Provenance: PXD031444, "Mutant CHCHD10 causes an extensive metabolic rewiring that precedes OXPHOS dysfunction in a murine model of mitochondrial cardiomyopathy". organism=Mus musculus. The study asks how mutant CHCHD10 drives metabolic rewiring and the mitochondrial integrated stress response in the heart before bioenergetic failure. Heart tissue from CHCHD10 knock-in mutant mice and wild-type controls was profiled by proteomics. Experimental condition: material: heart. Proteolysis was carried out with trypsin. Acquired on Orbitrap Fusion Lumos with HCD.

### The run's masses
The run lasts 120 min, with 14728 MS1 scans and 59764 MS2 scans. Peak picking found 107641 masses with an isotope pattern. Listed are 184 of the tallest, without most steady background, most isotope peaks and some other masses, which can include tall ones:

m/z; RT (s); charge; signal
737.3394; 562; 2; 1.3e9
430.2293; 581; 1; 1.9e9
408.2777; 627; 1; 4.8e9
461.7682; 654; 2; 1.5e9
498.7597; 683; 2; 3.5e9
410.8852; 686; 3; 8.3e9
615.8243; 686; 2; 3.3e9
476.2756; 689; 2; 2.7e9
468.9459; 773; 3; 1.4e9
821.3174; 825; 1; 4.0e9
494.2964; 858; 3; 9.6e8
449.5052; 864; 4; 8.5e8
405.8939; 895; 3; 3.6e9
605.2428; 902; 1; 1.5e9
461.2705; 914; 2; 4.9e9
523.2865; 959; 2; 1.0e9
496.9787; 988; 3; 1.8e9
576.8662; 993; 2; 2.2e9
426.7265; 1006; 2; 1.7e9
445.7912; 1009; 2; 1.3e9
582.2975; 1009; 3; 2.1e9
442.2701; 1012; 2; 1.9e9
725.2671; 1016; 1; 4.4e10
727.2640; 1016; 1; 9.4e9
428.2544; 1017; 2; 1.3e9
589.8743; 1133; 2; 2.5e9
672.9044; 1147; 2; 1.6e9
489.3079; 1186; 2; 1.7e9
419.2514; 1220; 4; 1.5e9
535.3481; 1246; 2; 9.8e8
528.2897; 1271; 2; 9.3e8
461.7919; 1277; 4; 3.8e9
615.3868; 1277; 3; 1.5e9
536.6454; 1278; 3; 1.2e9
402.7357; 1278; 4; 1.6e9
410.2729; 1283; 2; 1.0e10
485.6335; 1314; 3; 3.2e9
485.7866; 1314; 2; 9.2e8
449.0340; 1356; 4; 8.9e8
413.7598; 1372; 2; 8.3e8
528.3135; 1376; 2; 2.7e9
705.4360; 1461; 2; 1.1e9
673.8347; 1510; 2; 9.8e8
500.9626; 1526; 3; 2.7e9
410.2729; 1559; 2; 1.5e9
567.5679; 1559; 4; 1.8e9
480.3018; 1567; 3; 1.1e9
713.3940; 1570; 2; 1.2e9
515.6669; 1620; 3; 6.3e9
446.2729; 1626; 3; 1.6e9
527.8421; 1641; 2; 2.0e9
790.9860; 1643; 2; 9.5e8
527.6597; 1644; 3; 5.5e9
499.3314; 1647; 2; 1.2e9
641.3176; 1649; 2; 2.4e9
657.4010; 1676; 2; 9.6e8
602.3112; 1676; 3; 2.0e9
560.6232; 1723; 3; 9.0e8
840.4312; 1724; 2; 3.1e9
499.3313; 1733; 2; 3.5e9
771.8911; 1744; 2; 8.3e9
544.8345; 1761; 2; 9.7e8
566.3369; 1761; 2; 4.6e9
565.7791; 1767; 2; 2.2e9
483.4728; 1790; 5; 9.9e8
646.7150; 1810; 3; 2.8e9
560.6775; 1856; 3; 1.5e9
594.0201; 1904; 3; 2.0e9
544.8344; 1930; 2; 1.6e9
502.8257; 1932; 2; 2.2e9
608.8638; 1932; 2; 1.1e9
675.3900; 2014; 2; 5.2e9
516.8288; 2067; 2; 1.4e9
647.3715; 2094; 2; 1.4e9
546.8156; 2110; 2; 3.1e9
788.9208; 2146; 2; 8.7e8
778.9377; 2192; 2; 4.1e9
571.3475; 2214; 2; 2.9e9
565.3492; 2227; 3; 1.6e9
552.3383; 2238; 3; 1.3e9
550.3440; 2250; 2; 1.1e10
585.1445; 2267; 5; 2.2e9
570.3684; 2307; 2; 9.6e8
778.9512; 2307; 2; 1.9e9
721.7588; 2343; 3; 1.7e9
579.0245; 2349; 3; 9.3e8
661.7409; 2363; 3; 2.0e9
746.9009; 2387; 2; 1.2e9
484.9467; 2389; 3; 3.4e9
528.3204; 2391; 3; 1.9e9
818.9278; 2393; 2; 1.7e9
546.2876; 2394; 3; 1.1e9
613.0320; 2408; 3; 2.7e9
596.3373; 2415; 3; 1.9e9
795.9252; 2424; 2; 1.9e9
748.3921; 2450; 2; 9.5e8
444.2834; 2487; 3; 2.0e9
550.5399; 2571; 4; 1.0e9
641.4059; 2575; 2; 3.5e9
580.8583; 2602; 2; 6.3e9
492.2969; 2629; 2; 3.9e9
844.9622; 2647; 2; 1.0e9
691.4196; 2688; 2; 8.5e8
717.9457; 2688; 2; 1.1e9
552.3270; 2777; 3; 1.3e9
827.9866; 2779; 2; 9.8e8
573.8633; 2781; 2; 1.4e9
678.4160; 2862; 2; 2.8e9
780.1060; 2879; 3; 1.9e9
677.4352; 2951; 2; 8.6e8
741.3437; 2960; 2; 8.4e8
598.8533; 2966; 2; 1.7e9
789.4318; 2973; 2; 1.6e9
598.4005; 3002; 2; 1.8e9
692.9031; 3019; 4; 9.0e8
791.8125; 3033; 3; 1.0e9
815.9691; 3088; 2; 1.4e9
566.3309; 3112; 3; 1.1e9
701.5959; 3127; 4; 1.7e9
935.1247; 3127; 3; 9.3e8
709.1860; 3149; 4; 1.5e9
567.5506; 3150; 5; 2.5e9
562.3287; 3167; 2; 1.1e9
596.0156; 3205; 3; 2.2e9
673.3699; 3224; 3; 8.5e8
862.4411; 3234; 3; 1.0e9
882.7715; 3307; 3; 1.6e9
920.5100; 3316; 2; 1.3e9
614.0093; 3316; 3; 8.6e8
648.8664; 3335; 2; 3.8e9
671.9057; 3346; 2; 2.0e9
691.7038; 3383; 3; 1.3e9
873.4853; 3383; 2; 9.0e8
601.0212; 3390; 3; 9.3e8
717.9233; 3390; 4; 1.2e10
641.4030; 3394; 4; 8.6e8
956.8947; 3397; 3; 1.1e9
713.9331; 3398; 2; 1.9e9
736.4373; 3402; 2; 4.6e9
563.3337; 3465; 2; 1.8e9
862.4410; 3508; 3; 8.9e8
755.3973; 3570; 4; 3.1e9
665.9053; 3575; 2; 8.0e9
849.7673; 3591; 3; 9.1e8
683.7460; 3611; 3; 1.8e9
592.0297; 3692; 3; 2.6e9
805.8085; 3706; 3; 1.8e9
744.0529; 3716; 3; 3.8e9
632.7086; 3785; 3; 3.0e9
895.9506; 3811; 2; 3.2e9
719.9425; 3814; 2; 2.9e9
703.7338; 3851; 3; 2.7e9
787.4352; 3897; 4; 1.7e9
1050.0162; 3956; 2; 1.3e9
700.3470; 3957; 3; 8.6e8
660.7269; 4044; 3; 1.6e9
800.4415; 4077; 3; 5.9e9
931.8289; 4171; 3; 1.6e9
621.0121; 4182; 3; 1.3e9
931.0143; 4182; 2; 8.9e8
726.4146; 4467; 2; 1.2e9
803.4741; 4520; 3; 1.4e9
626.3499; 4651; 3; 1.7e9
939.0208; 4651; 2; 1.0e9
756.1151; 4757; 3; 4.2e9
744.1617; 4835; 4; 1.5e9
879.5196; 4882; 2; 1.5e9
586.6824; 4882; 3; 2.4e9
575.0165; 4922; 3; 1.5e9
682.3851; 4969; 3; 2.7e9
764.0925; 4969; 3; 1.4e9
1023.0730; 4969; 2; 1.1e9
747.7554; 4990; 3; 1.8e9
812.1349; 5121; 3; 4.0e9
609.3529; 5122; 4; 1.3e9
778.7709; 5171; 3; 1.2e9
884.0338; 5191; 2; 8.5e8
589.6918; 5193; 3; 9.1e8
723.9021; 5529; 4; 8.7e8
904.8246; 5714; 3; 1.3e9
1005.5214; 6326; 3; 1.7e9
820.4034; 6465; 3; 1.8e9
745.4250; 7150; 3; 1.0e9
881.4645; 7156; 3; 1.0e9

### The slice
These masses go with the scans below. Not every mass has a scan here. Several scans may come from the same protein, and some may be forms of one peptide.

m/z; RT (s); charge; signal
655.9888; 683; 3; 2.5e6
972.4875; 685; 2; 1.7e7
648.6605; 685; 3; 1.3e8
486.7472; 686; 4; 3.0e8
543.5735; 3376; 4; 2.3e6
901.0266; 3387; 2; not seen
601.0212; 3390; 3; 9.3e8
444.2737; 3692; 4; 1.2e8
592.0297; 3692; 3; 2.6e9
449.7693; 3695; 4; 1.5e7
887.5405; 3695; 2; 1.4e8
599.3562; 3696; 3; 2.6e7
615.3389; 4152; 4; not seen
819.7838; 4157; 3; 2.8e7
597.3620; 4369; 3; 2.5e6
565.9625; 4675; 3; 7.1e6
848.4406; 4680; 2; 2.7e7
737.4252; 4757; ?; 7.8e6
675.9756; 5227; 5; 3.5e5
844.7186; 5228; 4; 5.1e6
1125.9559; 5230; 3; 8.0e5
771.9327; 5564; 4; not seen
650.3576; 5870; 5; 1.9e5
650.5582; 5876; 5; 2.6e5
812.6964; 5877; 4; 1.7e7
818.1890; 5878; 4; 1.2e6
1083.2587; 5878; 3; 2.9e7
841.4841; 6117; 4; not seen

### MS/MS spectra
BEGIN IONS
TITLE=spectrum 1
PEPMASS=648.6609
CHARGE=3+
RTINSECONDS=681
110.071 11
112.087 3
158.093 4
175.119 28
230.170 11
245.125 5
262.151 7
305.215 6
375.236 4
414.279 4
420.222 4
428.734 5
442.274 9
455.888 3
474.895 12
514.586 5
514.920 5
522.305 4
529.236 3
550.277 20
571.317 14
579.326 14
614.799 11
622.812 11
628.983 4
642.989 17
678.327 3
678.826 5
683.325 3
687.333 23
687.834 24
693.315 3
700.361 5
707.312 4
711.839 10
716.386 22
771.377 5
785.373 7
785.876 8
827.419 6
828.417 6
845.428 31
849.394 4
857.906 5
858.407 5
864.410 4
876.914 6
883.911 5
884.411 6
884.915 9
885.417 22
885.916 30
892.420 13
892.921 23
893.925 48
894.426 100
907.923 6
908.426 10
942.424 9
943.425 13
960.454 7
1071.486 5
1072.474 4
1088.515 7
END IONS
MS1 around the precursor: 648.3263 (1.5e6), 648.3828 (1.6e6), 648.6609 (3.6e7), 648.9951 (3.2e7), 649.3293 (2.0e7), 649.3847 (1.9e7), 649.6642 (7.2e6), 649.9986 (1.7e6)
What each peak is:
mz,ion
175.119,y(1) +R
262.151,y(2) +S
375.236,y(3) +I
522.305,y(4) +F
579.326,y(5) +G
716.386,y(6) +H
845.428,y(7) +E
960.454,y(8) +D
1088.515,y(9) +Q
622.812,y(10)²⁺ +R
687.333,y(11)²⁺ +E
442.274,b(1) +[+304.2071]-H
571.317,b(2) +E
700.361,b(3) +E
428.734,b(4)²⁺ +R
550.277,b(6)²⁺ +QD
614.799,b(7)²⁺ +E
683.325,b(8)²⁺ +H
711.839,b(9)²⁺ +G
785.373,b(10)²⁺ +F
158.093,y(1)-NH3
245.125,y(2)-NH3
827.419,y(7)-H2O
943.425,y(8)-NH3
1071.486,y(9)-NH3
678.327,y(11)-H2O²⁺
420.222,b(4)-NH3²⁺
876.914,b(12)-NH3²⁺
414.279,a(1)
642.989,p-NH3³⁺
529.236,ERQD internal
110.071,immonium H
112.087,immonium R-NH3
305.215,intact tag
678.826,y(11)-H2O²⁺ iso1
687.834,y(11)²⁺ iso1
785.876,b(10)²⁺ iso1
Top hit: [+304.2071]-HEERQDEHGFISR (0.99)
Protein: Alpha-crystallin B chain (Cryab, P23927)

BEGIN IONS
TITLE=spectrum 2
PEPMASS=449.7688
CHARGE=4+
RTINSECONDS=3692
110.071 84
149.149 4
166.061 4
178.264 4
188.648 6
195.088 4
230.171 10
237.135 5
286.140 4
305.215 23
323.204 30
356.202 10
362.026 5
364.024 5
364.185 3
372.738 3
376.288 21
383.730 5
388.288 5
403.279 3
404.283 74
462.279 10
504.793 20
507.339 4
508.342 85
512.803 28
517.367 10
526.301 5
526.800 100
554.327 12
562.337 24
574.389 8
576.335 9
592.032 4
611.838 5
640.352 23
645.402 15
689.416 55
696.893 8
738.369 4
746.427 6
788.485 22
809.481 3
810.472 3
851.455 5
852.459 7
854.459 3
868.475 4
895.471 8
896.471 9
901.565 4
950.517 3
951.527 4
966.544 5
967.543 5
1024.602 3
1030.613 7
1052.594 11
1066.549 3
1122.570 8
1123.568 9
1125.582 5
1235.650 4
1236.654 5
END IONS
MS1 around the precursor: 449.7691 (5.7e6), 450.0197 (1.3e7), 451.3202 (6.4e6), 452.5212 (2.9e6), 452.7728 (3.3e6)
What each peak is: nothing assigned
Top hit: unidentified

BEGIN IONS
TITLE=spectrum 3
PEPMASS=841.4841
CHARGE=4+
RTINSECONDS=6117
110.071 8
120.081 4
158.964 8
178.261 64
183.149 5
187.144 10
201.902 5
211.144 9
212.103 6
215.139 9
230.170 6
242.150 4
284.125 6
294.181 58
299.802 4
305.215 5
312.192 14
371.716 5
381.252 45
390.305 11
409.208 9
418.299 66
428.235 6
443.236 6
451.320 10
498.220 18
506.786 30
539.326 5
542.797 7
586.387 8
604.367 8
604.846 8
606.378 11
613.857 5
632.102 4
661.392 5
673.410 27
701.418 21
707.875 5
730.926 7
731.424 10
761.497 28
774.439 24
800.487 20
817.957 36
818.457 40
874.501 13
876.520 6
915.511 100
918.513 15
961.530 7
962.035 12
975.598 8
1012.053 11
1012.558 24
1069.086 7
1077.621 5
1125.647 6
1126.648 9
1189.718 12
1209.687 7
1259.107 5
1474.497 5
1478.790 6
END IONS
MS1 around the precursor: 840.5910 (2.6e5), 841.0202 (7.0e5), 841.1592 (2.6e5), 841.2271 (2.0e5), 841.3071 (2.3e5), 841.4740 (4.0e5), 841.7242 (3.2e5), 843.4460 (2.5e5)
What each peak is:
mz,ion
451.320,y(1) +K[+304.2071]
761.497,y(4) +GPR
381.252,y(4)²⁺
876.520,y(5) +N[+0.9840]
975.598,y(6) +V
1189.718,y(8) +LT
673.410,y(10)²⁺ +GV
730.926,y(11)²⁺ +D
774.439,y(12)²⁺ +S
817.957,y(13)²⁺ +S
874.501,y(14)²⁺ +L
961.530,y(16)²⁺ +SS
1012.053,y(17)²⁺ +T
418.299,b(1) +[+304.2071]-I
586.387,b(3) +PA
701.418,b(4) +D
800.487,b(5) +V
915.511,b(6) +D
1012.558,b(7) +P
1125.647,b(8) +L
390.305,a(1)
183.149,PL-CO internal
187.144,LT-CO internal
211.144,PL internal
215.139,LT internal
284.125,PAD internal
294.181,PLT-H2O internal
312.192,PLT internal
498.220,PADVD internal
305.215,intact tag
731.424,y(11)²⁺ iso1
818.457,y(13)²⁺ iso1
962.035,y(16)²⁺ iso1
1126.648,b(8) iso1
Top hit: [+304.2071]-IPADVDPLTITSSLSSDGVLTVN[+0.9840]GPRK[+304.2071] isolated at M+1 (0.90)
Protein: Alpha-crystallin B chain (Cryab, P23927)

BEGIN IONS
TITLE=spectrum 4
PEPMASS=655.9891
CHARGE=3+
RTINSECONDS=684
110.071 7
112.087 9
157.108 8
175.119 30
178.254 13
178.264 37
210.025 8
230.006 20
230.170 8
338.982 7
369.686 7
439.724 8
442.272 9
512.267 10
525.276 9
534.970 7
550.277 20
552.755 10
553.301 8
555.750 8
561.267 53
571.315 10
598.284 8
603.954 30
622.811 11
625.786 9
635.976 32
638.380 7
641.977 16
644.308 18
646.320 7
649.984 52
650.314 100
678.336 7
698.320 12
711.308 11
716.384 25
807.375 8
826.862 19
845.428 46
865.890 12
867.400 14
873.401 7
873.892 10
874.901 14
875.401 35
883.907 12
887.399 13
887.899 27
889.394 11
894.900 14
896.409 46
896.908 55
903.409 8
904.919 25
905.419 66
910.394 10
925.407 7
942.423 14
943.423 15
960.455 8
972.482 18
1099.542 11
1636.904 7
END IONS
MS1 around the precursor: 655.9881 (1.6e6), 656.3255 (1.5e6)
Against scan 1, the neutral mass is about 21.98 Da heavier. Recurring here: that scan's b(1), b(2), y(1), y(6), y(7), y(8) and y(10)²⁺. Shifted by that mass, divided by the ion's charge: scan 1's b(4)²⁺ to 439.724, b(6)²⁺ to 561.267, b(7)²⁺ to 625.786, y(11)²⁺ to 698.320.
What each peak is:
mz,ion
175.119,y(1) +R
716.384,y(6)
845.428,y(7) +E
960.455,y(8) +D
622.811,y(10)²⁺ +RQ
698.320,y(11)²⁺ +E[+21.9819]
442.272,b(1) +[+304.2071]-H
571.315,b(2) +E
439.724,b(4)²⁺ +E[+21.9819]R
561.267,b(6)²⁺ +QD
625.786,b(7)²⁺ +E
896.409,b(12)²⁺
157.108,y(1)-H2O
943.423,y(8)-NH3
553.301,b(2)-H2O
552.755,b(6)-NH3²⁺
887.899,b(12)-NH3²⁺
649.984,p-H2O³⁺
650.314,p-NH3³⁺
110.071,immonium H
112.087,immonium R-NH3
896.908,b(12)²⁺ iso1
Top hit: [+304.2071]-HEERQDEHGFISR, carrying a sodium ion in place of a proton (+21.982 Da) at an undetermined site (0.90)
Protein: Alpha-crystallin B chain (Cryab, P23927)

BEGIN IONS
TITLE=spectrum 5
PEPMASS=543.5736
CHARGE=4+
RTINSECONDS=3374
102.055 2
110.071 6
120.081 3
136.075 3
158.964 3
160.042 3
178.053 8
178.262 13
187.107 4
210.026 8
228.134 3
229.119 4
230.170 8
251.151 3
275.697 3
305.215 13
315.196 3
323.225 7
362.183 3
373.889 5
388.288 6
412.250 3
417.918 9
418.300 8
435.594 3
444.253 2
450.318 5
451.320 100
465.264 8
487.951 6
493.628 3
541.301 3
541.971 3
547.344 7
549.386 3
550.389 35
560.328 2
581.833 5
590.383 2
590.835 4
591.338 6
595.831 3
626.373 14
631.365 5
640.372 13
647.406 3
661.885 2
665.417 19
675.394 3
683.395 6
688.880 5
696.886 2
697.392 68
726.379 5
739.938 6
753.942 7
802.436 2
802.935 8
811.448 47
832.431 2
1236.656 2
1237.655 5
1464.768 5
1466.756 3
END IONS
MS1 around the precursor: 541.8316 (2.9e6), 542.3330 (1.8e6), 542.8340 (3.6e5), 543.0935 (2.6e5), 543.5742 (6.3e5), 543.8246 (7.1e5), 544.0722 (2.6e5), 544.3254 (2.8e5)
What each peak is:
mz,ion
451.320,y(1) +K[+304.2071]
550.389,y(2) +V
275.697,y(2)²⁺
665.417,y(3) +D
590.835,b(7)²⁺
640.372,b(8)²⁺ +V
697.392,b(9)²⁺ +N
465.264,b(9)³⁺
753.942,b(10)²⁺ +L
811.448,b(11)²⁺ +D
541.301,b(11)³⁺
647.406,y(3)-H2O
581.833,b(7)-H2O²⁺
631.365,b(8)-H2O²⁺
688.880,b(9)-NH3²⁺
802.436,b(11)-H2O²⁺
802.935,b(11)-NH3²⁺
187.107,SV internal
228.134,NL internal
229.119,LD internal
102.055,immonium E
120.081,immonium F
305.215,intact tag
591.338,b(7)²⁺ iso1
Top hit: LEK[+304.2071]DRFSVNLDVK[+304.2071] (0.99)
Protein: Alpha-crystallin B chain (Cryab, P23927)

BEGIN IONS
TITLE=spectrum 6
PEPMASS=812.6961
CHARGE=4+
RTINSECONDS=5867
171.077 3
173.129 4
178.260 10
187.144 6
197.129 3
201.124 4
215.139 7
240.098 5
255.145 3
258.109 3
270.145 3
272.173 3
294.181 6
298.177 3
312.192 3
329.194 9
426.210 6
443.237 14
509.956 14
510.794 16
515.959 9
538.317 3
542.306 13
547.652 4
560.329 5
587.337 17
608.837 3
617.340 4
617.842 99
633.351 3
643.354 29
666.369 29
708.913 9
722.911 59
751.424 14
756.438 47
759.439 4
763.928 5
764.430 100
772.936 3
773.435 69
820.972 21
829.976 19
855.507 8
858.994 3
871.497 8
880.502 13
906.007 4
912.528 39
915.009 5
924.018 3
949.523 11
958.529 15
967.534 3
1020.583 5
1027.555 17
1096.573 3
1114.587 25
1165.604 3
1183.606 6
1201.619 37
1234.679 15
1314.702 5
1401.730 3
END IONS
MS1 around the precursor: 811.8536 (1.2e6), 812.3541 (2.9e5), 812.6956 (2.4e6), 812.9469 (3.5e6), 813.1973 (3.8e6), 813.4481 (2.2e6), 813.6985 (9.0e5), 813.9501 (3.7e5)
What each peak is:
mz,ion
272.173,y(2) +PR
329.194,y(3) +G
443.237,y(4) +N
542.306,y(5) +V
643.354,y(6) +T
756.438,y(7) +L
855.507,y(8) +V
912.528,y(9) +G
1027.555,y(10) +D
1114.587,y(11) +S
1201.619,y(12) +S
1314.702,y(13) +L
1401.730,y(14) +S
1020.583,b(6)
510.794,b(6)²⁺
560.329,b(7)²⁺ +V
1234.679,b(8) +D
617.842,b(8)²⁺
666.369,b(9)²⁺ +P
722.911,b(10)²⁺ +L
773.435,b(11)²⁺ +T
829.976,b(12)²⁺ +I
880.502,b(13)²⁺ +T
924.018,b(14)²⁺ +S
967.534,b(15)²⁺ +S
255.145,y(2)-NH3
426.210,y(4)-NH3
1096.573,y(11)-H2O
1183.606,y(12)-H2O
608.837,b(8)-H2O²⁺
764.430,b(11)-H2O²⁺
820.972,b(12)-H2O²⁺
871.497,b(13)-H2O²⁺
915.009,b(14)-H2O²⁺
958.529,b(15)-H2O²⁺
173.129,SL-CO internal
187.144,LT-CO internal
197.129,LT-H2O internal
201.124,SL internal
215.139,LT internal
294.181,PLT-H2O internal
312.192,PLT internal
Top hit: [+304.2071]-YRIPADVDPLTITSSLSSDGVLTVNGPR (0.99)
Protein: Alpha-crystallin B chain (Cryab, P23927)

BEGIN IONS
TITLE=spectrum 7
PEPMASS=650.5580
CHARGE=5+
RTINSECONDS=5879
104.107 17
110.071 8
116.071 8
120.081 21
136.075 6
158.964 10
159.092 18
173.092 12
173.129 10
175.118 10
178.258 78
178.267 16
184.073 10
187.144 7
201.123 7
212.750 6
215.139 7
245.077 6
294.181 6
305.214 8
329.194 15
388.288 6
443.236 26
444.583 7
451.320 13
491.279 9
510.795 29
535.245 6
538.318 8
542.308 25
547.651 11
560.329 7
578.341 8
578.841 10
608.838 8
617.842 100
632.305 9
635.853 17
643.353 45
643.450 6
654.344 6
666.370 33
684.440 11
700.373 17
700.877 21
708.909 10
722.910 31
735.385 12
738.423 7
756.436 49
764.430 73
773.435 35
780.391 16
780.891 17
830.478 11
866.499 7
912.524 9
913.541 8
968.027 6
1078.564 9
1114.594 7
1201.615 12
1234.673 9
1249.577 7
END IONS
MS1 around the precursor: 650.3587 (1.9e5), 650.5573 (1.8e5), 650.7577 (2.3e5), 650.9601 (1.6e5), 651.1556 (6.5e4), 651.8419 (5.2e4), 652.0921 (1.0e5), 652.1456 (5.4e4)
What each peak is:
mz,ion
175.118,y(1) +R
329.194,y(3) +GP
443.236,y(4) +N
542.308,y(5) +V
643.353,y(6) +T
756.436,y(7) +L
912.524,y(9) +GV
1114.594,y(11) +SD
1201.615,y(12) +S
510.795,b(6)²⁺
560.329,b(7)²⁺ +V
1234.673,b(8) +D
617.842,b(8)²⁺
666.370,b(9)²⁺ +P
722.910,b(10)²⁺ +L
773.435,b(11)²⁺ +T
738.423,y(7)-H2O
608.838,b(8)-H2O²⁺
764.430,b(11)-H2O²⁺
173.129,SL-CO internal
187.144,LT-CO internal
201.123,SL internal
215.139,LT internal
136.075,immonium Y
305.214,intact tag
Top hit: [+304.2071]-YRIPADVDPLTITSSLSSDGVLTVNGPR isolated at M+1 (0.99)
Protein: Alpha-crystallin B chain (Cryab, P23927)

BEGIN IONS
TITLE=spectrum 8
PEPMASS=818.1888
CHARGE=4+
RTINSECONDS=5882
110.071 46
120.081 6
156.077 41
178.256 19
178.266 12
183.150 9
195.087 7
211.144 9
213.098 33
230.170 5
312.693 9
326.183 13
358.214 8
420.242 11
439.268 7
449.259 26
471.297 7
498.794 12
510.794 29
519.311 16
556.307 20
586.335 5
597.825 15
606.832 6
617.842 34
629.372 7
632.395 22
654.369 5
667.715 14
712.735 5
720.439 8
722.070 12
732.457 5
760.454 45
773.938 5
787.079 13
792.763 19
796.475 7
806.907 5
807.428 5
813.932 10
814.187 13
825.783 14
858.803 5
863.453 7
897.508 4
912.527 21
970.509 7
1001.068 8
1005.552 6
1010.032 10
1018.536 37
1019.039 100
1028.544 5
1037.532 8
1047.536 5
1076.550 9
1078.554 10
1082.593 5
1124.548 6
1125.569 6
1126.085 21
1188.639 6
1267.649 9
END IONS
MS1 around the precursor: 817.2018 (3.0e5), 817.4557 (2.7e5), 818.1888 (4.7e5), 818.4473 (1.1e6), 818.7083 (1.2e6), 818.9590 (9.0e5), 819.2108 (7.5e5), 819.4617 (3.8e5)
What each peak is:
mz,ion
912.527,y(9)
1018.536,y(20)²⁺
312.693,b(2)²⁺ +[+304.2071]-YR
510.794,b(6)²⁺
617.842,b(8)²⁺ +VD
1010.032,y(20)-NH3²⁺
720.439,b(3)-NH3
813.932,p-NH3⁴⁺
814.187,p-NH3⁴⁺ iso1
Top hit: [+304.2071]-YRIPADVDPLTITSSLSSDGVLTVNGPR with a sodium ion in place of a proton (+21.982 Da); the site is not settled (0.40); else another sequence or form (0.60)
Protein: Alpha-crystallin B chain (Cryab, P23927), if the peptide is right

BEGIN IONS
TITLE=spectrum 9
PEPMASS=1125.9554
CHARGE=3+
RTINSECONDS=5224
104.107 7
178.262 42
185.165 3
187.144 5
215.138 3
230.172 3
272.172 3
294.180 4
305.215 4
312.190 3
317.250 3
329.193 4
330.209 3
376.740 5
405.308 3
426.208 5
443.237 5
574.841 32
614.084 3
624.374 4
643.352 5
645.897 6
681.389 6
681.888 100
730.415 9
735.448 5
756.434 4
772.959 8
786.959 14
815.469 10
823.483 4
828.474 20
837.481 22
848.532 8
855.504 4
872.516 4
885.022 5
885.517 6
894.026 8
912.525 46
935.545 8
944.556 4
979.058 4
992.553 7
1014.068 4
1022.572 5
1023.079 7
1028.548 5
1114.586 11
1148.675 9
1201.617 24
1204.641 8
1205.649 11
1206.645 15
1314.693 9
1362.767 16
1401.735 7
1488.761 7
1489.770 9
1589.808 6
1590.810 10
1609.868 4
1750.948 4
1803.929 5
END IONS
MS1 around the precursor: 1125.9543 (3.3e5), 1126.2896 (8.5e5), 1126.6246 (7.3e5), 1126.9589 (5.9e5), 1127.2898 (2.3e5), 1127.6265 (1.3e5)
Against scan 6, the neutral mass is about 128.09 Da heavier. Recurring here: scan 6's y(6), y(7), y(8), y(9), y(11), y(12), y(13) and y(14). Moved by the same mass, divided by the ion's charge: that scan's b(6) to 1148.675 (b(7) here), b(6)²⁺ to 574.841 (b(7)²⁺ here), b(7)²⁺ to 624.374 (b(8)²⁺ here), b(8) to 1362.767 (b(9) here), b(8)²⁺ to 681.888 (b(9)²⁺ here).
What each peak is:
mz,ion
272.172,y(2) +PR
329.193,y(3) +G
443.237,y(4) +N
643.352,y(6) +TV
756.434,y(7) +L
855.504,y(8) +V
912.525,y(9) +G
1114.586,y(11) +SD
1201.617,y(12) +S
1314.693,y(13) +L
1401.735,y(14) +S
1488.761,y(15) +S
1589.808,y(16) +T
1803.929,y(18) +TI
376.740,b(3)²⁺ +[+304.2071]-KYR
1148.675,b(7)
574.841,b(7)²⁺
624.374,b(8)²⁺ +V
1362.767,b(9) +D
681.888,b(9)²⁺
730.415,b(10)²⁺ +P
786.959,b(11)²⁺ +L
837.481,b(12)²⁺ +T
894.026,b(13)²⁺ +I
426.208,y(4)-NH3
735.448,b(3)-NH3
848.532,b(4)-NH3
828.474,b(12)-H2O²⁺
885.022,b(13)-H2O²⁺
885.517,b(13)-NH3²⁺
935.545,b(14)-H2O²⁺
979.058,b(15)-H2O²⁺
1022.572,b(16)-H2O²⁺
187.144,LT-CO internal
215.138,LT internal
294.180,PLT-H2O internal
312.190,PLT internal
305.215,intact tag
1023.079,b(16)-H2O²⁺ iso1
1489.770,y(15) iso1
1590.810,y(16) iso1
Top hit: [+304.2071]-KYRIPADVDPLTITSSLSSDGVLTVNGPR (0.98)
Protein: Alpha-crystallin B chain (Cryab, P23927)

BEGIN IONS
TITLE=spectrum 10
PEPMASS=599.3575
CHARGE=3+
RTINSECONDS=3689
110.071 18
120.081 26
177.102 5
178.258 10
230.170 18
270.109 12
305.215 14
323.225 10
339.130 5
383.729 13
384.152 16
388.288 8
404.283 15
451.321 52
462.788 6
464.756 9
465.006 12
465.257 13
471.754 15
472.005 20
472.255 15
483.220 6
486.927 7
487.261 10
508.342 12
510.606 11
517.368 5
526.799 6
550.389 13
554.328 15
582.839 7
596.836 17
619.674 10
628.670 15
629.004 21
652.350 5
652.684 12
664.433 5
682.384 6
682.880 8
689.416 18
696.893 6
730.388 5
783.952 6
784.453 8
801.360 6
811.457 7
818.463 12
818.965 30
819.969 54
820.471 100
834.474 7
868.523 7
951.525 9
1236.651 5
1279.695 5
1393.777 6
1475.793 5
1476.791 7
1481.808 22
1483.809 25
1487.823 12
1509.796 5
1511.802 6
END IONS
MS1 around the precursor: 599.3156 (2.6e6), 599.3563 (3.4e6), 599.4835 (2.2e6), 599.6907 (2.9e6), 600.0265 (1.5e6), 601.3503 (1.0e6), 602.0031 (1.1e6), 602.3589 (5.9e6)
What each peak is:
mz,ion
451.321,y(1) +K[+304.2071]
508.342,y(2) +G
554.328,y(7)²⁺
1279.695,y(9) +GD
696.893,y(10)²⁺ +L
404.283,b(1) +[+304.2071]-V
517.368,b(2) +L
689.416,b(4) +GD
110.071,immonium H
305.215,intact tag
Top hit: [+304.2071]-VLGDVIEVHGK[+304.2071] with a sodium ion in place of a proton (+21.982 Da); the site is not settled (0.90)
Protein: Alpha-crystallin B chain (Cryab, P23927)

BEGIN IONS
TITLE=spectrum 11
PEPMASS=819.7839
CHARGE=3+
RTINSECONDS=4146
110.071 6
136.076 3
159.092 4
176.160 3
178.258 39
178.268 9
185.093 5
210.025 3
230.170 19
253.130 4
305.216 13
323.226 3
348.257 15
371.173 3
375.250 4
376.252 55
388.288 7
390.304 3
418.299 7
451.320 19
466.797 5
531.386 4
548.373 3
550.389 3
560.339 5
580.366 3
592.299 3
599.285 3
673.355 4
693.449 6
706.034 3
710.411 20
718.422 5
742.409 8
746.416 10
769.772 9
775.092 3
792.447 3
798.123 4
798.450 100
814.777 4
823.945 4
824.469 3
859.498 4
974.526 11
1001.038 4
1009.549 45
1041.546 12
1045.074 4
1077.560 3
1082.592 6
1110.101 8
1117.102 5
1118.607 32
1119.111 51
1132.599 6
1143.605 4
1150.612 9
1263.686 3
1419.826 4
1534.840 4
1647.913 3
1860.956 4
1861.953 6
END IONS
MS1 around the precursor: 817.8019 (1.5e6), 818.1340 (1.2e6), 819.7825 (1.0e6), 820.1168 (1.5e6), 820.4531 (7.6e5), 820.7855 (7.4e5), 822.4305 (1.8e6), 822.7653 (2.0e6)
What each peak is:
mz,ion
451.320,y(1) +K[+304.2071]
580.366,y(2) +E
693.449,y(3) +L
742.409,y(10)²⁺
1041.546,y(15)²⁺
376.252,b(1) +[+304.2071]-A
560.339,b(3) +PS
746.416,b(4) +W
859.498,b(5) +I
974.526,b(6) +D
1132.599,b(8) +TG
710.411,y(10)-CH4SO²⁺
1534.840,y(11)-CH4SO
1009.549,y(15)-CH4SO²⁺
1860.956,b(14)-NH3
348.257,a(1)
718.422,a(4)
798.450,p-CH4SO³⁺
371.173,PSW internal
599.285,PSWID internal
159.092,immonium W
305.216,intact tag
1861.953,b(14)-NH3 iso1
Top hit: [+304.2071]-APSWIDTGLSEM[+15.9949]RLEK[+304.2071] (0.99)
Protein: Alpha-crystallin B chain (Cryab, P23927)

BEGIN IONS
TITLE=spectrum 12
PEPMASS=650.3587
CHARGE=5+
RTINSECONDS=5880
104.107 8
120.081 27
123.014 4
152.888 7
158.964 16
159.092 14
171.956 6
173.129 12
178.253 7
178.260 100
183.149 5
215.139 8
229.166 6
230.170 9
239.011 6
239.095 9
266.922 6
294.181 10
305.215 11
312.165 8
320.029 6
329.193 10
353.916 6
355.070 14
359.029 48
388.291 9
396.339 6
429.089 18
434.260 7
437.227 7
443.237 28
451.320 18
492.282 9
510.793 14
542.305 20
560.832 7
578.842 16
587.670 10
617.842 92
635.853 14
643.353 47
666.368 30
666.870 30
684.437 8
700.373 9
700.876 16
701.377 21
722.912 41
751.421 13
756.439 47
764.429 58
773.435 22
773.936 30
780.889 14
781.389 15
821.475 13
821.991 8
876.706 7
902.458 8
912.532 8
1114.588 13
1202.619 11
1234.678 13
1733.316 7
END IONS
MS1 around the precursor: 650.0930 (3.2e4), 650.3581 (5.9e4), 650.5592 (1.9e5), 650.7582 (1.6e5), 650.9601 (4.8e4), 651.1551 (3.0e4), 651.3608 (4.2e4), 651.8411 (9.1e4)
Same neutral mass as scan 6, in a different charge state and at about the same time. Shared peaks include scan 6's b(11)²⁺, y(3), y(4), y(5), y(6), y(7), y(9) and y(11).
What each peak is:
mz,ion
329.193,y(3) +GPR
443.237,y(4) +N
542.305,y(5) +V
643.353,y(6) +T
756.439,y(7) +L
912.532,y(9) +GV
1114.588,y(11) +SD
701.377,y(14)²⁺ +SLS
510.793,b(6)²⁺
1234.678,b(8) +VD
617.842,b(8)²⁺
666.368,b(9)²⁺ +P
722.912,b(10)²⁺ +L
773.435,b(11)²⁺ +T
312.165,y(3)-NH3
764.429,b(11)-H2O²⁺
215.139,LT internal
305.215,intact tag
666.870,b(9)²⁺ iso1
773.936,b(11)²⁺ iso1
Top hit: [+304.2071]-YRIPADVDPLTITSSLSSDGVLTVNGPR (0.90)
Protein: Alpha-crystallin B chain (Cryab, P23927)

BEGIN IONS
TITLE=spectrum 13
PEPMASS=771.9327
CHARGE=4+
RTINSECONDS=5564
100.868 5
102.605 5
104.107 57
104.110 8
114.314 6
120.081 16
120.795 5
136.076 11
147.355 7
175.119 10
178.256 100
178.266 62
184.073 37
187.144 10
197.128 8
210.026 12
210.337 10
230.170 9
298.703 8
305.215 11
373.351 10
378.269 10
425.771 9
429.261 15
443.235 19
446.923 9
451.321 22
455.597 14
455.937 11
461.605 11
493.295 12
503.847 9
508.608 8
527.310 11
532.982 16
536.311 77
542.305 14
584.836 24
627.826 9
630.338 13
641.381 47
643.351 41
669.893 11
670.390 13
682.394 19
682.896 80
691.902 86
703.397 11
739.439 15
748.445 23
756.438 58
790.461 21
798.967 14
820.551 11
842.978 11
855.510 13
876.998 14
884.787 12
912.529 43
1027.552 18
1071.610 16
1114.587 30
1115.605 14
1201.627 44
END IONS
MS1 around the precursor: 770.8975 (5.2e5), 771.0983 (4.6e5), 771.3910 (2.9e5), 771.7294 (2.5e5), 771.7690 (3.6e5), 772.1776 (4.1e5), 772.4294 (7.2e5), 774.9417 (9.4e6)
Relative to scan 6, the neutral mass is about 163.05 Da lighter. Recurring here: that scan's y(5), y(6), y(7), y(8), y(9), y(10), y(11) and y(12). Shifted by that mass, divided by the ion's charge: that scan's b(6)²⁺ to 429.261 (b(5)²⁺ here), b(8) to 1071.610 (b(7) here), b(8)²⁺ to 536.311 (b(7)²⁺ here), b(9)²⁺ to 584.836 (b(8)²⁺ here), b(10)²⁺ to 641.381 (b(9)²⁺ here).
What each peak is:
mz,ion
175.119,y(1) +R
443.235,y(4) +NGP
542.305,y(5) +V
643.351,y(6) +T
756.438,y(7) +L
855.510,y(8) +V
912.529,y(9) +G
1027.552,y(10) +D
1114.587,y(11) +S
1201.627,y(12) +S
429.261,b(5)²⁺
1071.610,b(7) +VD
536.311,b(7)²⁺
584.836,b(8)²⁺ +P
641.381,b(9)²⁺ +L
691.902,b(10)²⁺ +T
748.445,b(11)²⁺ +I
798.967,b(12)²⁺ +T
1115.605,b(19)²⁺
527.310,b(7)-H2O²⁺
682.896,b(10)-H2O²⁺
739.439,b(11)-H2O²⁺
790.461,b(12)-NH3²⁺
876.998,b(14)-H2O²⁺
305.215,intact tag
Top hit: [+304.2071]-RIPADVDPLTITSSLSSDGVLTVNGPR (0.99)
Protein: Alpha-crystallin B chain (Cryab, P23927)

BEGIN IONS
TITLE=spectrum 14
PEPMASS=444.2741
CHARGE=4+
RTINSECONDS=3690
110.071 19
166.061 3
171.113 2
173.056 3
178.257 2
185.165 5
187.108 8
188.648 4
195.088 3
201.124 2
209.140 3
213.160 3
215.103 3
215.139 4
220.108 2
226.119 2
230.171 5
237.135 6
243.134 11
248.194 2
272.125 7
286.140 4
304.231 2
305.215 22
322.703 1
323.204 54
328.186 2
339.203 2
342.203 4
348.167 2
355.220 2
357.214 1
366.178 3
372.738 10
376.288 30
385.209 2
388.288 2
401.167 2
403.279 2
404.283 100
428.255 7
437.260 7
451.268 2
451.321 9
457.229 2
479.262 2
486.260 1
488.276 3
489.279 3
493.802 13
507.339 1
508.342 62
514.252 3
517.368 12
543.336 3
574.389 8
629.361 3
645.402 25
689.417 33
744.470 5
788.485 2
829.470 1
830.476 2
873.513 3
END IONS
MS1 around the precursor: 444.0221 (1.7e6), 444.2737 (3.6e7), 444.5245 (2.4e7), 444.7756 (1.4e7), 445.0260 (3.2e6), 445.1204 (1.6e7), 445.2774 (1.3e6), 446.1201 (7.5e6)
Relative to scan 10, this peptide measures about 21.98 Da lighter. Recurring here: scan 10's b(1), b(2), b(4), y(1) and y(2). Moved by the same mass, divided by the ion's charge: that scan's y(7)²⁺ to 543.336.
What each peak is:
mz,ion
451.321,y(1) +K[+304.2071]
508.342,y(2) +G
645.402,y(3) +H
323.204,y(3)²⁺
744.470,y(4) +V
372.738,y(4)²⁺
873.513,y(5) +E
437.260,y(5)²⁺
493.802,y(6)²⁺ +I
543.336,y(7)²⁺ +V
629.361,y(9)²⁺ +GD
404.283,b(1) +[+304.2071]-V
517.368,b(2) +L
574.389,b(3) +G
689.417,b(4) +D
788.485,b(5) +V
428.255,y(5)-H2O²⁺
376.288,a(1)
171.113,LG internal
173.056,GD internal
185.165,VI-CO internal
187.108,DV-CO internal
195.088,HG internal
209.140,VH-CO internal
213.160,VI internal
215.103,DV internal
215.139,IE-CO internal
237.135,VH internal
243.134,IE internal
272.125,GDV internal
286.140,LGD internal
328.186,DVI internal
342.203,VIE internal
348.167,EVH-H2O internal
366.178,EVH internal
385.209,LGDV internal
457.229,DVIE internal
479.262,IEVH internal
110.071,immonium H
305.215,intact tag
Top hit: [+304.2071]-VLGDVIEVHGK[+304.2071] (0.99)
Protein: Alpha-crystallin B chain (Cryab, P23927)

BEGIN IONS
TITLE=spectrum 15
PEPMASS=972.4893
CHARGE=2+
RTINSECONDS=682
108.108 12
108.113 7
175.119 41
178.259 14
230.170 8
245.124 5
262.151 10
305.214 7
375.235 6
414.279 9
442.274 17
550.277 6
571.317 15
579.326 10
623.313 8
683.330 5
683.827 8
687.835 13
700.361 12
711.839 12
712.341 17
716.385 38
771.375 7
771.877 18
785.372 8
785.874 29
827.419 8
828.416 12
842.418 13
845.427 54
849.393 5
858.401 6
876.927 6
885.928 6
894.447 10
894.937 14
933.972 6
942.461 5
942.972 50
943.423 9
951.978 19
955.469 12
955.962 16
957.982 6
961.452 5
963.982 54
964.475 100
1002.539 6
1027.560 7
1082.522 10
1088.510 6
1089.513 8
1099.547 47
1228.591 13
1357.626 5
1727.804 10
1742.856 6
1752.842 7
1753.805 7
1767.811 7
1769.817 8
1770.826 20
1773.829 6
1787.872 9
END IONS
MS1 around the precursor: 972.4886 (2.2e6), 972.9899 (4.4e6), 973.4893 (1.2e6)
Same neutral mass as scan 1, in a different charge state and at about the same time. The peaks in common include that scan's b(10)²⁺, y(1), y(2), y(3), y(5), y(6), y(7) and y(9).
What each peak is:
mz,ion
175.119,y(1) +R
262.151,y(2) +S
375.235,y(3) +I
579.326,y(5) +GF
716.385,y(6) +H
845.427,y(7) +E
1088.510,y(9) +QD
442.274,b(1) +[+304.2071]-H
571.317,b(2) +E
700.361,b(3) +E
1099.547,b(6) +RQD
550.277,b(6)²⁺
1228.591,b(7) +E
683.330,b(8)²⁺ +H
711.839,b(9)²⁺ +G
785.372,b(10)²⁺ +F
245.124,y(2)-NH3
827.419,y(7)-H2O
943.423,y(8)-NH3
1082.522,b(6)-NH3
1752.842,b(12)-NH3
414.279,a(1)
963.982,p-NH3²⁺
305.214,intact tag
683.827,b(8)²⁺ iso1
712.341,b(9)²⁺ iso1
Top hit: [+304.2071]-HEERQDEHGFISR (0.99)
Protein: Alpha-crystallin B chain (Cryab, P23927)

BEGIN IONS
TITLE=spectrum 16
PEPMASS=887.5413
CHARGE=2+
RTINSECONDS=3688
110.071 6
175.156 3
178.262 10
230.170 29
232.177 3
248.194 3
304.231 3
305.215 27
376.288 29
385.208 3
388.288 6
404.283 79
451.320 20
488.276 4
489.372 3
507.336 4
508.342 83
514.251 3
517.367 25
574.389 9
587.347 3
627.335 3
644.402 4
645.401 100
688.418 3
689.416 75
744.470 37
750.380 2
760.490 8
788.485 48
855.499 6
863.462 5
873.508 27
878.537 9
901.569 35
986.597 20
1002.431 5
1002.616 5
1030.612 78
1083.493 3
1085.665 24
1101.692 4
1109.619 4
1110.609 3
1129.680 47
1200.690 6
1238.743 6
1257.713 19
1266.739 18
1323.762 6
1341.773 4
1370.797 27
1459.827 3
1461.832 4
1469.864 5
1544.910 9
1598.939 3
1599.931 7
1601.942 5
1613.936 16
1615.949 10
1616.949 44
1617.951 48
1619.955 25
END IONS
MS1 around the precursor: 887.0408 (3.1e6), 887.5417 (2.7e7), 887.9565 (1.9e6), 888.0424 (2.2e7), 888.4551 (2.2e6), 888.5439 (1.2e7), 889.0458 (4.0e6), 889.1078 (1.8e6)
Same neutral mass as scan 14, in a different charge state and at about the same time. Recurring here: scan 14's b(3), b(4), b(5), y(1), y(2), y(3), y(4) and y(5).
What each peak is:
mz,ion
451.320,y(1) +K[+304.2071]
508.342,y(2) +G
645.401,y(3) +H
744.470,y(4) +V
873.508,y(5) +E
986.597,y(6) +I
1085.665,y(7) +V
1200.690,y(8) +D
1257.713,y(9) +G
1370.797,y(10) +L
404.283,b(1) +[+304.2071]-V
517.367,b(2) +L
574.389,b(3) +G
689.416,b(4) +D
788.485,b(5) +V
901.569,b(6) +I
1030.612,b(7) +E
1129.680,b(8) +V
1266.739,b(9) +H
1323.762,b(10) +G
855.499,y(5)-H2O
376.288,a(1)
489.372,a(2)
760.490,a(5)
1002.616,a(7)
1101.692,a(8)
1238.743,a(9)
878.537,p-H2O²⁺
385.208,LGDV internal
110.071,immonium H
305.215,intact tag
Top hit: [+304.2071]-VLGDVIEVHGK[+304.2071] (0.99)
Protein: Alpha-crystallin B chain (Cryab, P23927)

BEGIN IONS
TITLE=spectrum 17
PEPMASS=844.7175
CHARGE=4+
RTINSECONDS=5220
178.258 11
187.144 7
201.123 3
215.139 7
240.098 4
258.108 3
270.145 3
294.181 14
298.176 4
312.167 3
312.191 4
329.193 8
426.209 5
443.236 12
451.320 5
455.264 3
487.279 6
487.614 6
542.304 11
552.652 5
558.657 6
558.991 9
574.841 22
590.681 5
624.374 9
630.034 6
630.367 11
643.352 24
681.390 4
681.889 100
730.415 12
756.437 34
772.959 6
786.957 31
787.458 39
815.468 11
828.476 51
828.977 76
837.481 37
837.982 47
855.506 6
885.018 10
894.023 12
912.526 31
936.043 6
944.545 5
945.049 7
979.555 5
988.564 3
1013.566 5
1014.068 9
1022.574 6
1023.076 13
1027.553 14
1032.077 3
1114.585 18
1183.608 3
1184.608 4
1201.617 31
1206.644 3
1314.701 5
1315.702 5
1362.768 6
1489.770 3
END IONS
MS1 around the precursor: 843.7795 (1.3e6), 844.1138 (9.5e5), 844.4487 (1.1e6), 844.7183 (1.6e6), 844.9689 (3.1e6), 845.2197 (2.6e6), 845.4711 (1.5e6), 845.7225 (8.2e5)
Same neutral mass as scan 9, at another charge and at about the same time. The peaks in common include that scan's y(4), y(6), y(7), y(8), y(9), y(11), y(12) and y(13).
What each peak is:
mz,ion
329.193,y(3) +GPR
443.236,y(4) +N
542.304,y(5) +V
643.352,y(6) +T
756.437,y(7) +L
855.506,y(8) +V
912.526,y(9) +G
1027.553,y(10) +D
1114.585,y(11) +S
1201.617,y(12) +S
1314.701,y(13) +L
574.841,b(7)²⁺
624.374,b(8)²⁺ +V
1362.768,b(9) +D
681.889,b(9)²⁺
730.415,b(10)²⁺ +P
487.279,b(10)³⁺
786.957,b(11)²⁺ +L
837.481,b(12)²⁺ +T
558.657,b(12)³⁺
894.023,b(13)²⁺ +I
944.545,b(14)²⁺ +T
630.034,b(14)³⁺
312.167,y(3)-NH3
426.209,y(4)-NH3
1183.608,y(12)-H2O
828.476,b(12)-H2O²⁺
885.018,b(13)-H2O²⁺
979.555,b(15)-NH3²⁺
1022.574,b(16)-H2O²⁺
187.144,LT-CO internal
201.123,SL internal
215.139,LT internal
294.181,PLT-H2O internal
312.191,PLT internal
487.614,b(10)³⁺ iso1
558.991,b(12)³⁺ iso1
630.367,b(14)³⁺ iso1
787.458,b(11)²⁺ iso1
828.977,b(12)-H2O²⁺ iso1
837.982,b(12)²⁺ iso1
945.049,b(14)²⁺ iso1
1023.076,b(16)-H2O²⁺ iso1
1184.608,y(12)-H2O iso1
1315.702,y(13) iso1
Top hit: [+304.2071]-KYRIPADVDPLTITSSLSSDGVLTVNGPR (0.95)
Protein: Alpha-crystallin B chain (Cryab, P23927)

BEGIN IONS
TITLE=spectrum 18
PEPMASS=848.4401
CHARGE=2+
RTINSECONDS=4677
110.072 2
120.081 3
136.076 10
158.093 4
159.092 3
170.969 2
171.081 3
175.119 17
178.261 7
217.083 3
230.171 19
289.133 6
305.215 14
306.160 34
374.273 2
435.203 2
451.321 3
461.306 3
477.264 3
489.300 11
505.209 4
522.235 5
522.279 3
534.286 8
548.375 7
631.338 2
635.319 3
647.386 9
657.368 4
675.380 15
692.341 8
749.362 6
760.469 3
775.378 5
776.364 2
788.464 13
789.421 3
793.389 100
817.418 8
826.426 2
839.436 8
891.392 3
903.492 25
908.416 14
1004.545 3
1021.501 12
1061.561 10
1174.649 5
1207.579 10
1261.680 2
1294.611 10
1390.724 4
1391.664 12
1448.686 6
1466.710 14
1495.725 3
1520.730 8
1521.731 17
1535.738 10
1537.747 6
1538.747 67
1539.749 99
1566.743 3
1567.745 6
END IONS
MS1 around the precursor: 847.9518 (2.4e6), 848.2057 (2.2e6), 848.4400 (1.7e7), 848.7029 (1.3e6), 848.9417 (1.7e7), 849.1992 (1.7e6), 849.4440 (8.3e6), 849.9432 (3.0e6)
What each peak is:
mz,ion
175.119,y(1) +R
306.160,y(2) +M
435.203,y(3) +E
522.235,y(4) +S
635.319,y(5) +L
692.341,y(6) +G
793.389,y(7) +T
908.416,y(8) +D
1021.501,y(9) +I
1207.579,y(10) +W
1294.611,y(11) +S
489.300,b(2) +[+304.2071]-PS
675.380,b(3) +W
788.464,b(4) +I
903.492,b(5) +D
1004.545,b(6) +T
1061.561,b(7) +G
1174.649,b(8) +L
1261.680,b(9) +S
1390.724,b(10) +E
158.093,y(1)-NH3
289.133,y(2)-NH3
505.209,y(4)-NH3
775.378,y(7)-H2O
776.364,y(7)-NH3
891.392,y(8)-NH3
657.368,b(3)-H2O
374.273,a(1)
461.306,a(2)
647.386,a(3)
760.469,a(4)
839.436,p-H2O²⁺
217.083,DT internal
159.092,immonium W
305.215,intact tag
Top hit: [+304.2071]-PSWIDTGLSEMR (0.99)
Protein: Alpha-crystallin B chain (Cryab, P23927)

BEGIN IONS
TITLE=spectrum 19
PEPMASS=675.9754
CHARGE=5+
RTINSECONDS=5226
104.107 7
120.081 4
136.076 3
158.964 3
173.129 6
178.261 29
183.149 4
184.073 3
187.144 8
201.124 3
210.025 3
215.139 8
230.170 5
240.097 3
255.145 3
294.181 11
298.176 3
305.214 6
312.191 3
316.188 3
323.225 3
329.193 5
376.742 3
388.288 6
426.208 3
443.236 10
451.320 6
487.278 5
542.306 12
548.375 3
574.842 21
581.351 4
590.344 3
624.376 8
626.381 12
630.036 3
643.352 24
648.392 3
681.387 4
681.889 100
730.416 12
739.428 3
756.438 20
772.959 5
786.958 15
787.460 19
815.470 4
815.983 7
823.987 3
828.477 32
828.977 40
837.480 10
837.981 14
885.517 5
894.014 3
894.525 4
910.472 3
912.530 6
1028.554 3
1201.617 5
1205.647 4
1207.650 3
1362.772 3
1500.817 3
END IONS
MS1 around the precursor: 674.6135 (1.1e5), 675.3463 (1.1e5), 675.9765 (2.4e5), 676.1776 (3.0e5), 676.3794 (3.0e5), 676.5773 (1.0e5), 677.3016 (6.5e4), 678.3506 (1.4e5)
The same neutral mass as scan 17, in a different charge state and at about the same time. The peaks in common include scan 17's b(14)³⁺, y(3), y(4), y(5), y(6), y(7), y(9) and y(12).
What each peak is:
mz,ion
329.193,y(3) +GPR
443.236,y(4) +N
542.306,y(5) +V
643.352,y(6) +T
756.438,y(7) +L
912.530,y(9) +GV
1201.617,y(12) +SSD
376.742,b(3)²⁺ +[+304.2071]-KYR
574.842,b(7)²⁺
624.376,b(8)²⁺ +V
1362.772,b(9) +D
681.889,b(9)²⁺
730.416,b(10)²⁺ +P
487.278,b(10)³⁺
786.958,b(11)²⁺ +L
837.480,b(12)²⁺ +T
630.036,b(14)³⁺ +IT
255.145,y(2)-NH3
426.208,y(4)-NH3
894.525,y(9)-H2O
828.477,b(12)-H2O²⁺
885.517,b(13)-NH3²⁺
173.129,SL-CO internal
187.144,LT-CO internal
201.124,SL internal
215.139,LT internal
294.181,PLT-H2O internal
298.176,TIT-H2O internal
312.191,PLT internal
316.188,TIT internal
136.076,immonium Y
305.214,intact tag
787.460,b(11)²⁺ iso1
828.977,b(12)-H2O²⁺ iso1
837.981,b(12)²⁺ iso1
Top hit: [+304.2071]-KYRIPADVDPLTITSSLSSDGVLTVNGPR (0.95)
Protein: Alpha-crystallin B chain (Cryab, P23927)

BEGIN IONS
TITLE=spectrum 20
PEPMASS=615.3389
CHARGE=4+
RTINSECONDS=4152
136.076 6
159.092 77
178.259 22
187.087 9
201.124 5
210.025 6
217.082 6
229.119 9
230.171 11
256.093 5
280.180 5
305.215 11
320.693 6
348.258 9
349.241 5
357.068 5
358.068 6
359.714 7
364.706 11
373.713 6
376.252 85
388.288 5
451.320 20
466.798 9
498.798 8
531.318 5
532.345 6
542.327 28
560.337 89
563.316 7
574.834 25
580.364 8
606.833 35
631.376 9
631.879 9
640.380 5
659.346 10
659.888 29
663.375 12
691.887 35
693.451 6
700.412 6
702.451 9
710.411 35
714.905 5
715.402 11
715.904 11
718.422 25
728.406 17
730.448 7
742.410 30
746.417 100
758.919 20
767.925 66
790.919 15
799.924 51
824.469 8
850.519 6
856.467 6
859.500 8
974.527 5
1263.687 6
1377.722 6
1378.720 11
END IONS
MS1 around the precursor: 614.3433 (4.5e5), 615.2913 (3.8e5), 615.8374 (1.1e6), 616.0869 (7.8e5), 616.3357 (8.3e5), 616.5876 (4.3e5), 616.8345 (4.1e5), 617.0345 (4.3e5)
What each peak is:
mz,ion
451.320,y(1) +K[+304.2071]
580.364,y(2) +E
693.451,y(3) +L
498.798,y(5)²⁺ +M[+15.9949]R
563.316,y(6)²⁺ +E
606.833,y(7)²⁺ +S
663.375,y(8)²⁺ +L
691.887,y(9)²⁺ +G
742.410,y(10)²⁺ +T
799.924,y(11)²⁺ +D
856.467,y(12)²⁺ +I
376.252,b(1) +[+304.2071]-A
560.337,b(3) +PS
746.417,b(4) +W
859.500,b(5) +I
974.527,b(6) +D
466.798,y(5)-CH4SO²⁺
531.318,y(6)-CH4SO²⁺
574.834,y(7)-CH4SO²⁺
631.376,y(8)-CH4SO²⁺
659.888,y(9)-CH4SO²⁺
710.411,y(10)-CH4SO²⁺
767.925,y(11)-CH4SO²⁺
790.919,y(11)-H2O²⁺
824.469,y(12)-CH4SO²⁺
542.327,b(3)-H2O
728.406,b(4)-H2O
348.258,a(1)
532.345,a(3)
718.422,a(4)
201.124,LS internal
217.082,DT internal
229.119,ID internal
159.092,immonium W
305.215,intact tag
631.879,y(8)-CH4SO²⁺ iso1
Top hit: [+304.2071]-APSWIDTGLSEM[+15.9949]RLEK[+304.2071] isolated at M+1 (0.99)
Protein: Alpha-crystallin B chain (Cryab, P23927)

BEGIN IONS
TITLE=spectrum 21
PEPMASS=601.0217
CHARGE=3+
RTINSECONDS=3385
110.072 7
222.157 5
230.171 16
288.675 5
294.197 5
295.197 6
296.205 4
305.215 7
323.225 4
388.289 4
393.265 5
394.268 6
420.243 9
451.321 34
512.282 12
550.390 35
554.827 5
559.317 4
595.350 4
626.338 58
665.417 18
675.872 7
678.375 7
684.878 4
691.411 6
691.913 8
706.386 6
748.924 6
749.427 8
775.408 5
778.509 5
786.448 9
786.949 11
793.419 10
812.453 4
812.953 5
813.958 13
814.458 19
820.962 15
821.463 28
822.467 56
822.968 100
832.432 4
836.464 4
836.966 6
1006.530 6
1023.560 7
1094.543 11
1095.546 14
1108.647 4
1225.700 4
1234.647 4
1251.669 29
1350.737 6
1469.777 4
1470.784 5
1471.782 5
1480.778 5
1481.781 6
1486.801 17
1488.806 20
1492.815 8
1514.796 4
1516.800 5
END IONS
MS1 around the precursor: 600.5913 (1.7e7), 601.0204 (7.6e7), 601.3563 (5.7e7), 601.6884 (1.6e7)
Compared with scan 5, this peptide measures about 370.22 Da lighter. Shared peaks include that scan's y(1), y(2) and y(3). Shifted by that mass, divided by the ion's charge: that scan's b(9)²⁺ to 512.282 (b(6)²⁺ here), b(11)²⁺ to 626.338 (b(8)²⁺ here).
What each peak is:
mz,ion
451.321,y(1) +K[+304.2071]
550.390,y(2) +V
665.417,y(3) +D
778.509,y(4) +L
691.411,y(9)²⁺
420.243,b(1) +[+304.2071]-D
288.675,b(2)²⁺ +R
1023.560,b(6)
512.282,b(6)²⁺
1251.669,b(8) +LD
626.338,b(8)²⁺
1350.737,b(9) +V
675.872,b(9)²⁺
559.317,b(2)-NH3
706.386,b(3)-NH3
793.419,b(4)-NH3
1006.530,b(6)-NH3
1234.647,b(8)-NH3
595.350,p-NH3³⁺
305.215,intact tag
691.913,y(9)²⁺ iso1
Top hit: [+304.2071]-DRFSVNLDVK[+304.2071] (0.99)
Protein: Alpha-crystallin B chain (Cryab, P23927)

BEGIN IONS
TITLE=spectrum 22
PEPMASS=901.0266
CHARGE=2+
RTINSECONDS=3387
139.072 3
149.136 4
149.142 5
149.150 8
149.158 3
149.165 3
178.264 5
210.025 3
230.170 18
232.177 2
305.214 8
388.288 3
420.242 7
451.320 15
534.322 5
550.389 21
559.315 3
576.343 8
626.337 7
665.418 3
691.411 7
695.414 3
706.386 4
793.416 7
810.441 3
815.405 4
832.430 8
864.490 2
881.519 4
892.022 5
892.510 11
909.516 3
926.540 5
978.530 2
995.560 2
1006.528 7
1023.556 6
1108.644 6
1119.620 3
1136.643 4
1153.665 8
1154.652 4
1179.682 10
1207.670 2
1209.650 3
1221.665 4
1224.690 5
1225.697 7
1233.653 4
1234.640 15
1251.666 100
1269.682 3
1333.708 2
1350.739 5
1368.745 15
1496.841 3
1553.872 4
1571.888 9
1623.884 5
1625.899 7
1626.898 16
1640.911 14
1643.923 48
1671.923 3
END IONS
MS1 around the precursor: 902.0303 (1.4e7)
The same neutral mass as scan 21, in a different charge state and at about the same time. The peaks in common include that scan's b(6), b(8), b(8)²⁺, b(9), y(1), y(2), y(3) and y(9)²⁺.
What each peak is:
mz,ion
451.320,y(1) +K[+304.2071]
550.389,y(2) +V
665.418,y(3) +D
691.411,y(9)²⁺
420.242,b(1) +[+304.2071]-D
576.343,b(2) +R
810.441,b(4) +FS
909.516,b(5) +V
1023.556,b(6) +N
1136.643,b(7) +L
1251.666,b(8) +D
626.337,b(8)²⁺
1350.739,b(9) +V
559.315,b(2)-NH3
706.386,b(3)-NH3
793.416,b(4)-NH3
1006.528,b(6)-NH3
1119.620,b(7)-NH3
1233.653,b(8)-H2O
1234.640,b(8)-NH3
1333.708,b(9)-NH3
695.414,a(3)
881.519,a(5)
995.560,a(6)
1108.644,a(7)
892.022,p-H2O²⁺
892.510,p-NH3²⁺
305.214,intact tag
Top hit: [+304.2071]-DRFSVNLDVK[+304.2071] (0.99)
Protein: Alpha-crystallin B chain (Cryab, P23927)

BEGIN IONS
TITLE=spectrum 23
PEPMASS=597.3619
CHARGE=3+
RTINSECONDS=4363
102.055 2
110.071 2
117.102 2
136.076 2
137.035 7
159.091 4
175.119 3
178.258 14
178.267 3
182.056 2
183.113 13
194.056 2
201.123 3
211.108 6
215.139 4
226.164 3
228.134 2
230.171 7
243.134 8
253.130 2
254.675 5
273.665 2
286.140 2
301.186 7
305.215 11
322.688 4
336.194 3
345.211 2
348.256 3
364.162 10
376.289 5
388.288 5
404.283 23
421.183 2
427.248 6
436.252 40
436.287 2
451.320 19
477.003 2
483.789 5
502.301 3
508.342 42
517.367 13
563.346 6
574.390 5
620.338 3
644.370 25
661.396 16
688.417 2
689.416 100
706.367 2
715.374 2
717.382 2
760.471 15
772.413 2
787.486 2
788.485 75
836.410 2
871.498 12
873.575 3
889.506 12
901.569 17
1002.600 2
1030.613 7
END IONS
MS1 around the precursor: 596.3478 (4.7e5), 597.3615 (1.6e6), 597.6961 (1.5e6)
Relative to scan 16, the neutral mass is about 16.00 Da heavier. Recurring here: that scan's b(2), b(3), b(4), b(5), b(6), b(7), y(1) and y(2). Shifted by that mass: scan 16's y(3) to 661.396, y(4) to 760.471, y(5) to 889.506, y(6) to 1002.600.
What each peak is:
mz,ion
451.320,y(1) +K[+304.2071]
226.164,y(1)²⁺
508.342,y(2) +G
254.675,y(2)²⁺
661.396,y(3) +H[+15.9949]
760.471,y(4) +V
889.506,y(5) +E
1002.600,y(6) +I
404.283,b(1) +[+304.2071]-V
517.367,b(2) +L
574.390,b(3) +G
689.416,b(4) +D
788.485,b(5) +V
901.569,b(6) +I
1030.613,b(7) +E
644.370,y(3)-NH3
322.688,y(3)-NH3²⁺
871.498,y(5)-H2O
436.252,y(5)-H2O²⁺
376.289,a(1)
873.575,a(6)
215.139,IE-CO internal
243.134,IE internal
253.130,VH[+15.9949] internal
286.140,LGD internal
102.055,immonium E
110.071,immonium H
305.215,intact tag
Top hit: [+304.2071]-VLGDVIEVH[+15.9949]GK[+304.2071] (0.90)
Protein: Alpha-crystallin B chain (Cryab, P23927)

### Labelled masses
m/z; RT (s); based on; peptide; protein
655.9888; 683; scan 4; [+304.2071]-HEERQDEHGFISR + a sodium ion in place of a proton (+21.982 Da) (site open); Cryab
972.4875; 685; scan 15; [+304.2071]-HEERQDEHGFISR; Cryab
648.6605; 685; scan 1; [+304.2071]-HEERQDEHGFISR; Cryab
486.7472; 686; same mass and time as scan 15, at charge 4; [+304.2071]-HEERQDEHGFISR; Cryab
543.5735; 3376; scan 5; LEK[+304.2071]DRFSVNLDVK[+304.2071]; Cryab
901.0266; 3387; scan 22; [+304.2071]-DRFSVNLDVK[+304.2071]; Cryab
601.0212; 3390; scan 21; [+304.2071]-DRFSVNLDVK[+304.2071]; Cryab
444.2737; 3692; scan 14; [+304.2071]-VLGDVIEVHGK[+304.2071]; Cryab
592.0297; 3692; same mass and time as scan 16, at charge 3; [+304.2071]-VLGDVIEVHGK[+304.2071]; Cryab
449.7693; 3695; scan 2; unknown; -
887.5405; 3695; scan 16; [+304.2071]-VLGDVIEVHGK[+304.2071]; Cryab
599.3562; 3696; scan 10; [+304.2071]-VLGDVIEVHGK[+304.2071] plus a sodium ion in place of a proton (+21.982 Da), site not determined; Cryab
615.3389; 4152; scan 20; [+304.2071]-APSWIDTGLSEM[+15.9949]RLEK[+304.2071] isolated at M+1; Cryab
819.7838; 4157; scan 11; [+304.2071]-APSWIDTGLSEM[+15.9949]RLEK[+304.2071]; Cryab
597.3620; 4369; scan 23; [+304.2071]-VLGDVIEVH[+15.9949]GK[+304.2071]; Cryab
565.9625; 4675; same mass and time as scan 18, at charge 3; [+304.2071]-PSWIDTGLSEMR; Cryab
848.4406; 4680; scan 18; [+304.2071]-PSWIDTGLSEMR; Cryab
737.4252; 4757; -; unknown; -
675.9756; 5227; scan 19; [+304.2071]-KYRIPADVDPLTITSSLSSDGVLTVNGPR; Cryab
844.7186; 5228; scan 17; [+304.2071]-KYRIPADVDPLTITSSLSSDGVLTVNGPR; Cryab
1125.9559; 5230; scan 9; [+304.2071]-KYRIPADVDPLTITSSLSSDGVLTVNGPR; Cryab
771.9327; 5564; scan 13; [+304.2071]-RIPADVDPLTITSSLSSDGVLTVNGPR; Cryab
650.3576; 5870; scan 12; [+304.2071]-YRIPADVDPLTITSSLSSDGVLTVNGPR; Cryab
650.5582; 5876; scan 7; [+304.2071]-YRIPADVDPLTITSSLSSDGVLTVNGPR isolated at M+1; Cryab
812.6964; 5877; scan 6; [+304.2071]-YRIPADVDPLTITSSLSSDGVLTVNGPR; Cryab
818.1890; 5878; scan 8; [+304.2071]-YRIPADVDPLTITSSLSSDGVLTVNGPR plus a sodium ion in place of a proton (+21.982 Da), site not determined (only a guess); Cryab, if the peptide is right
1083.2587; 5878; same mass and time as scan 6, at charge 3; [+304.2071]-YRIPADVDPLTITSSLSSDGVLTVNGPR; Cryab
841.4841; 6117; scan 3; [+304.2071]-IPADVDPLTITSSLSSDGVLTVN[+0.9840]GPRK[+304.2071] isolated at M+1; Cryab

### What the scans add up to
- Scans 1, 3, 4, 5, 6, 7, 9, 10, 11, 12, 13, 14, 15, 16, 17, 18, 19, 20, 21, 22 and 23: 10 peptides of Alpha-crystallin B chain (Cryab, P23927). These scans cover residues 57-82, 93-116 and 121-150 of its 175 residues. Scan 8 may belong here too.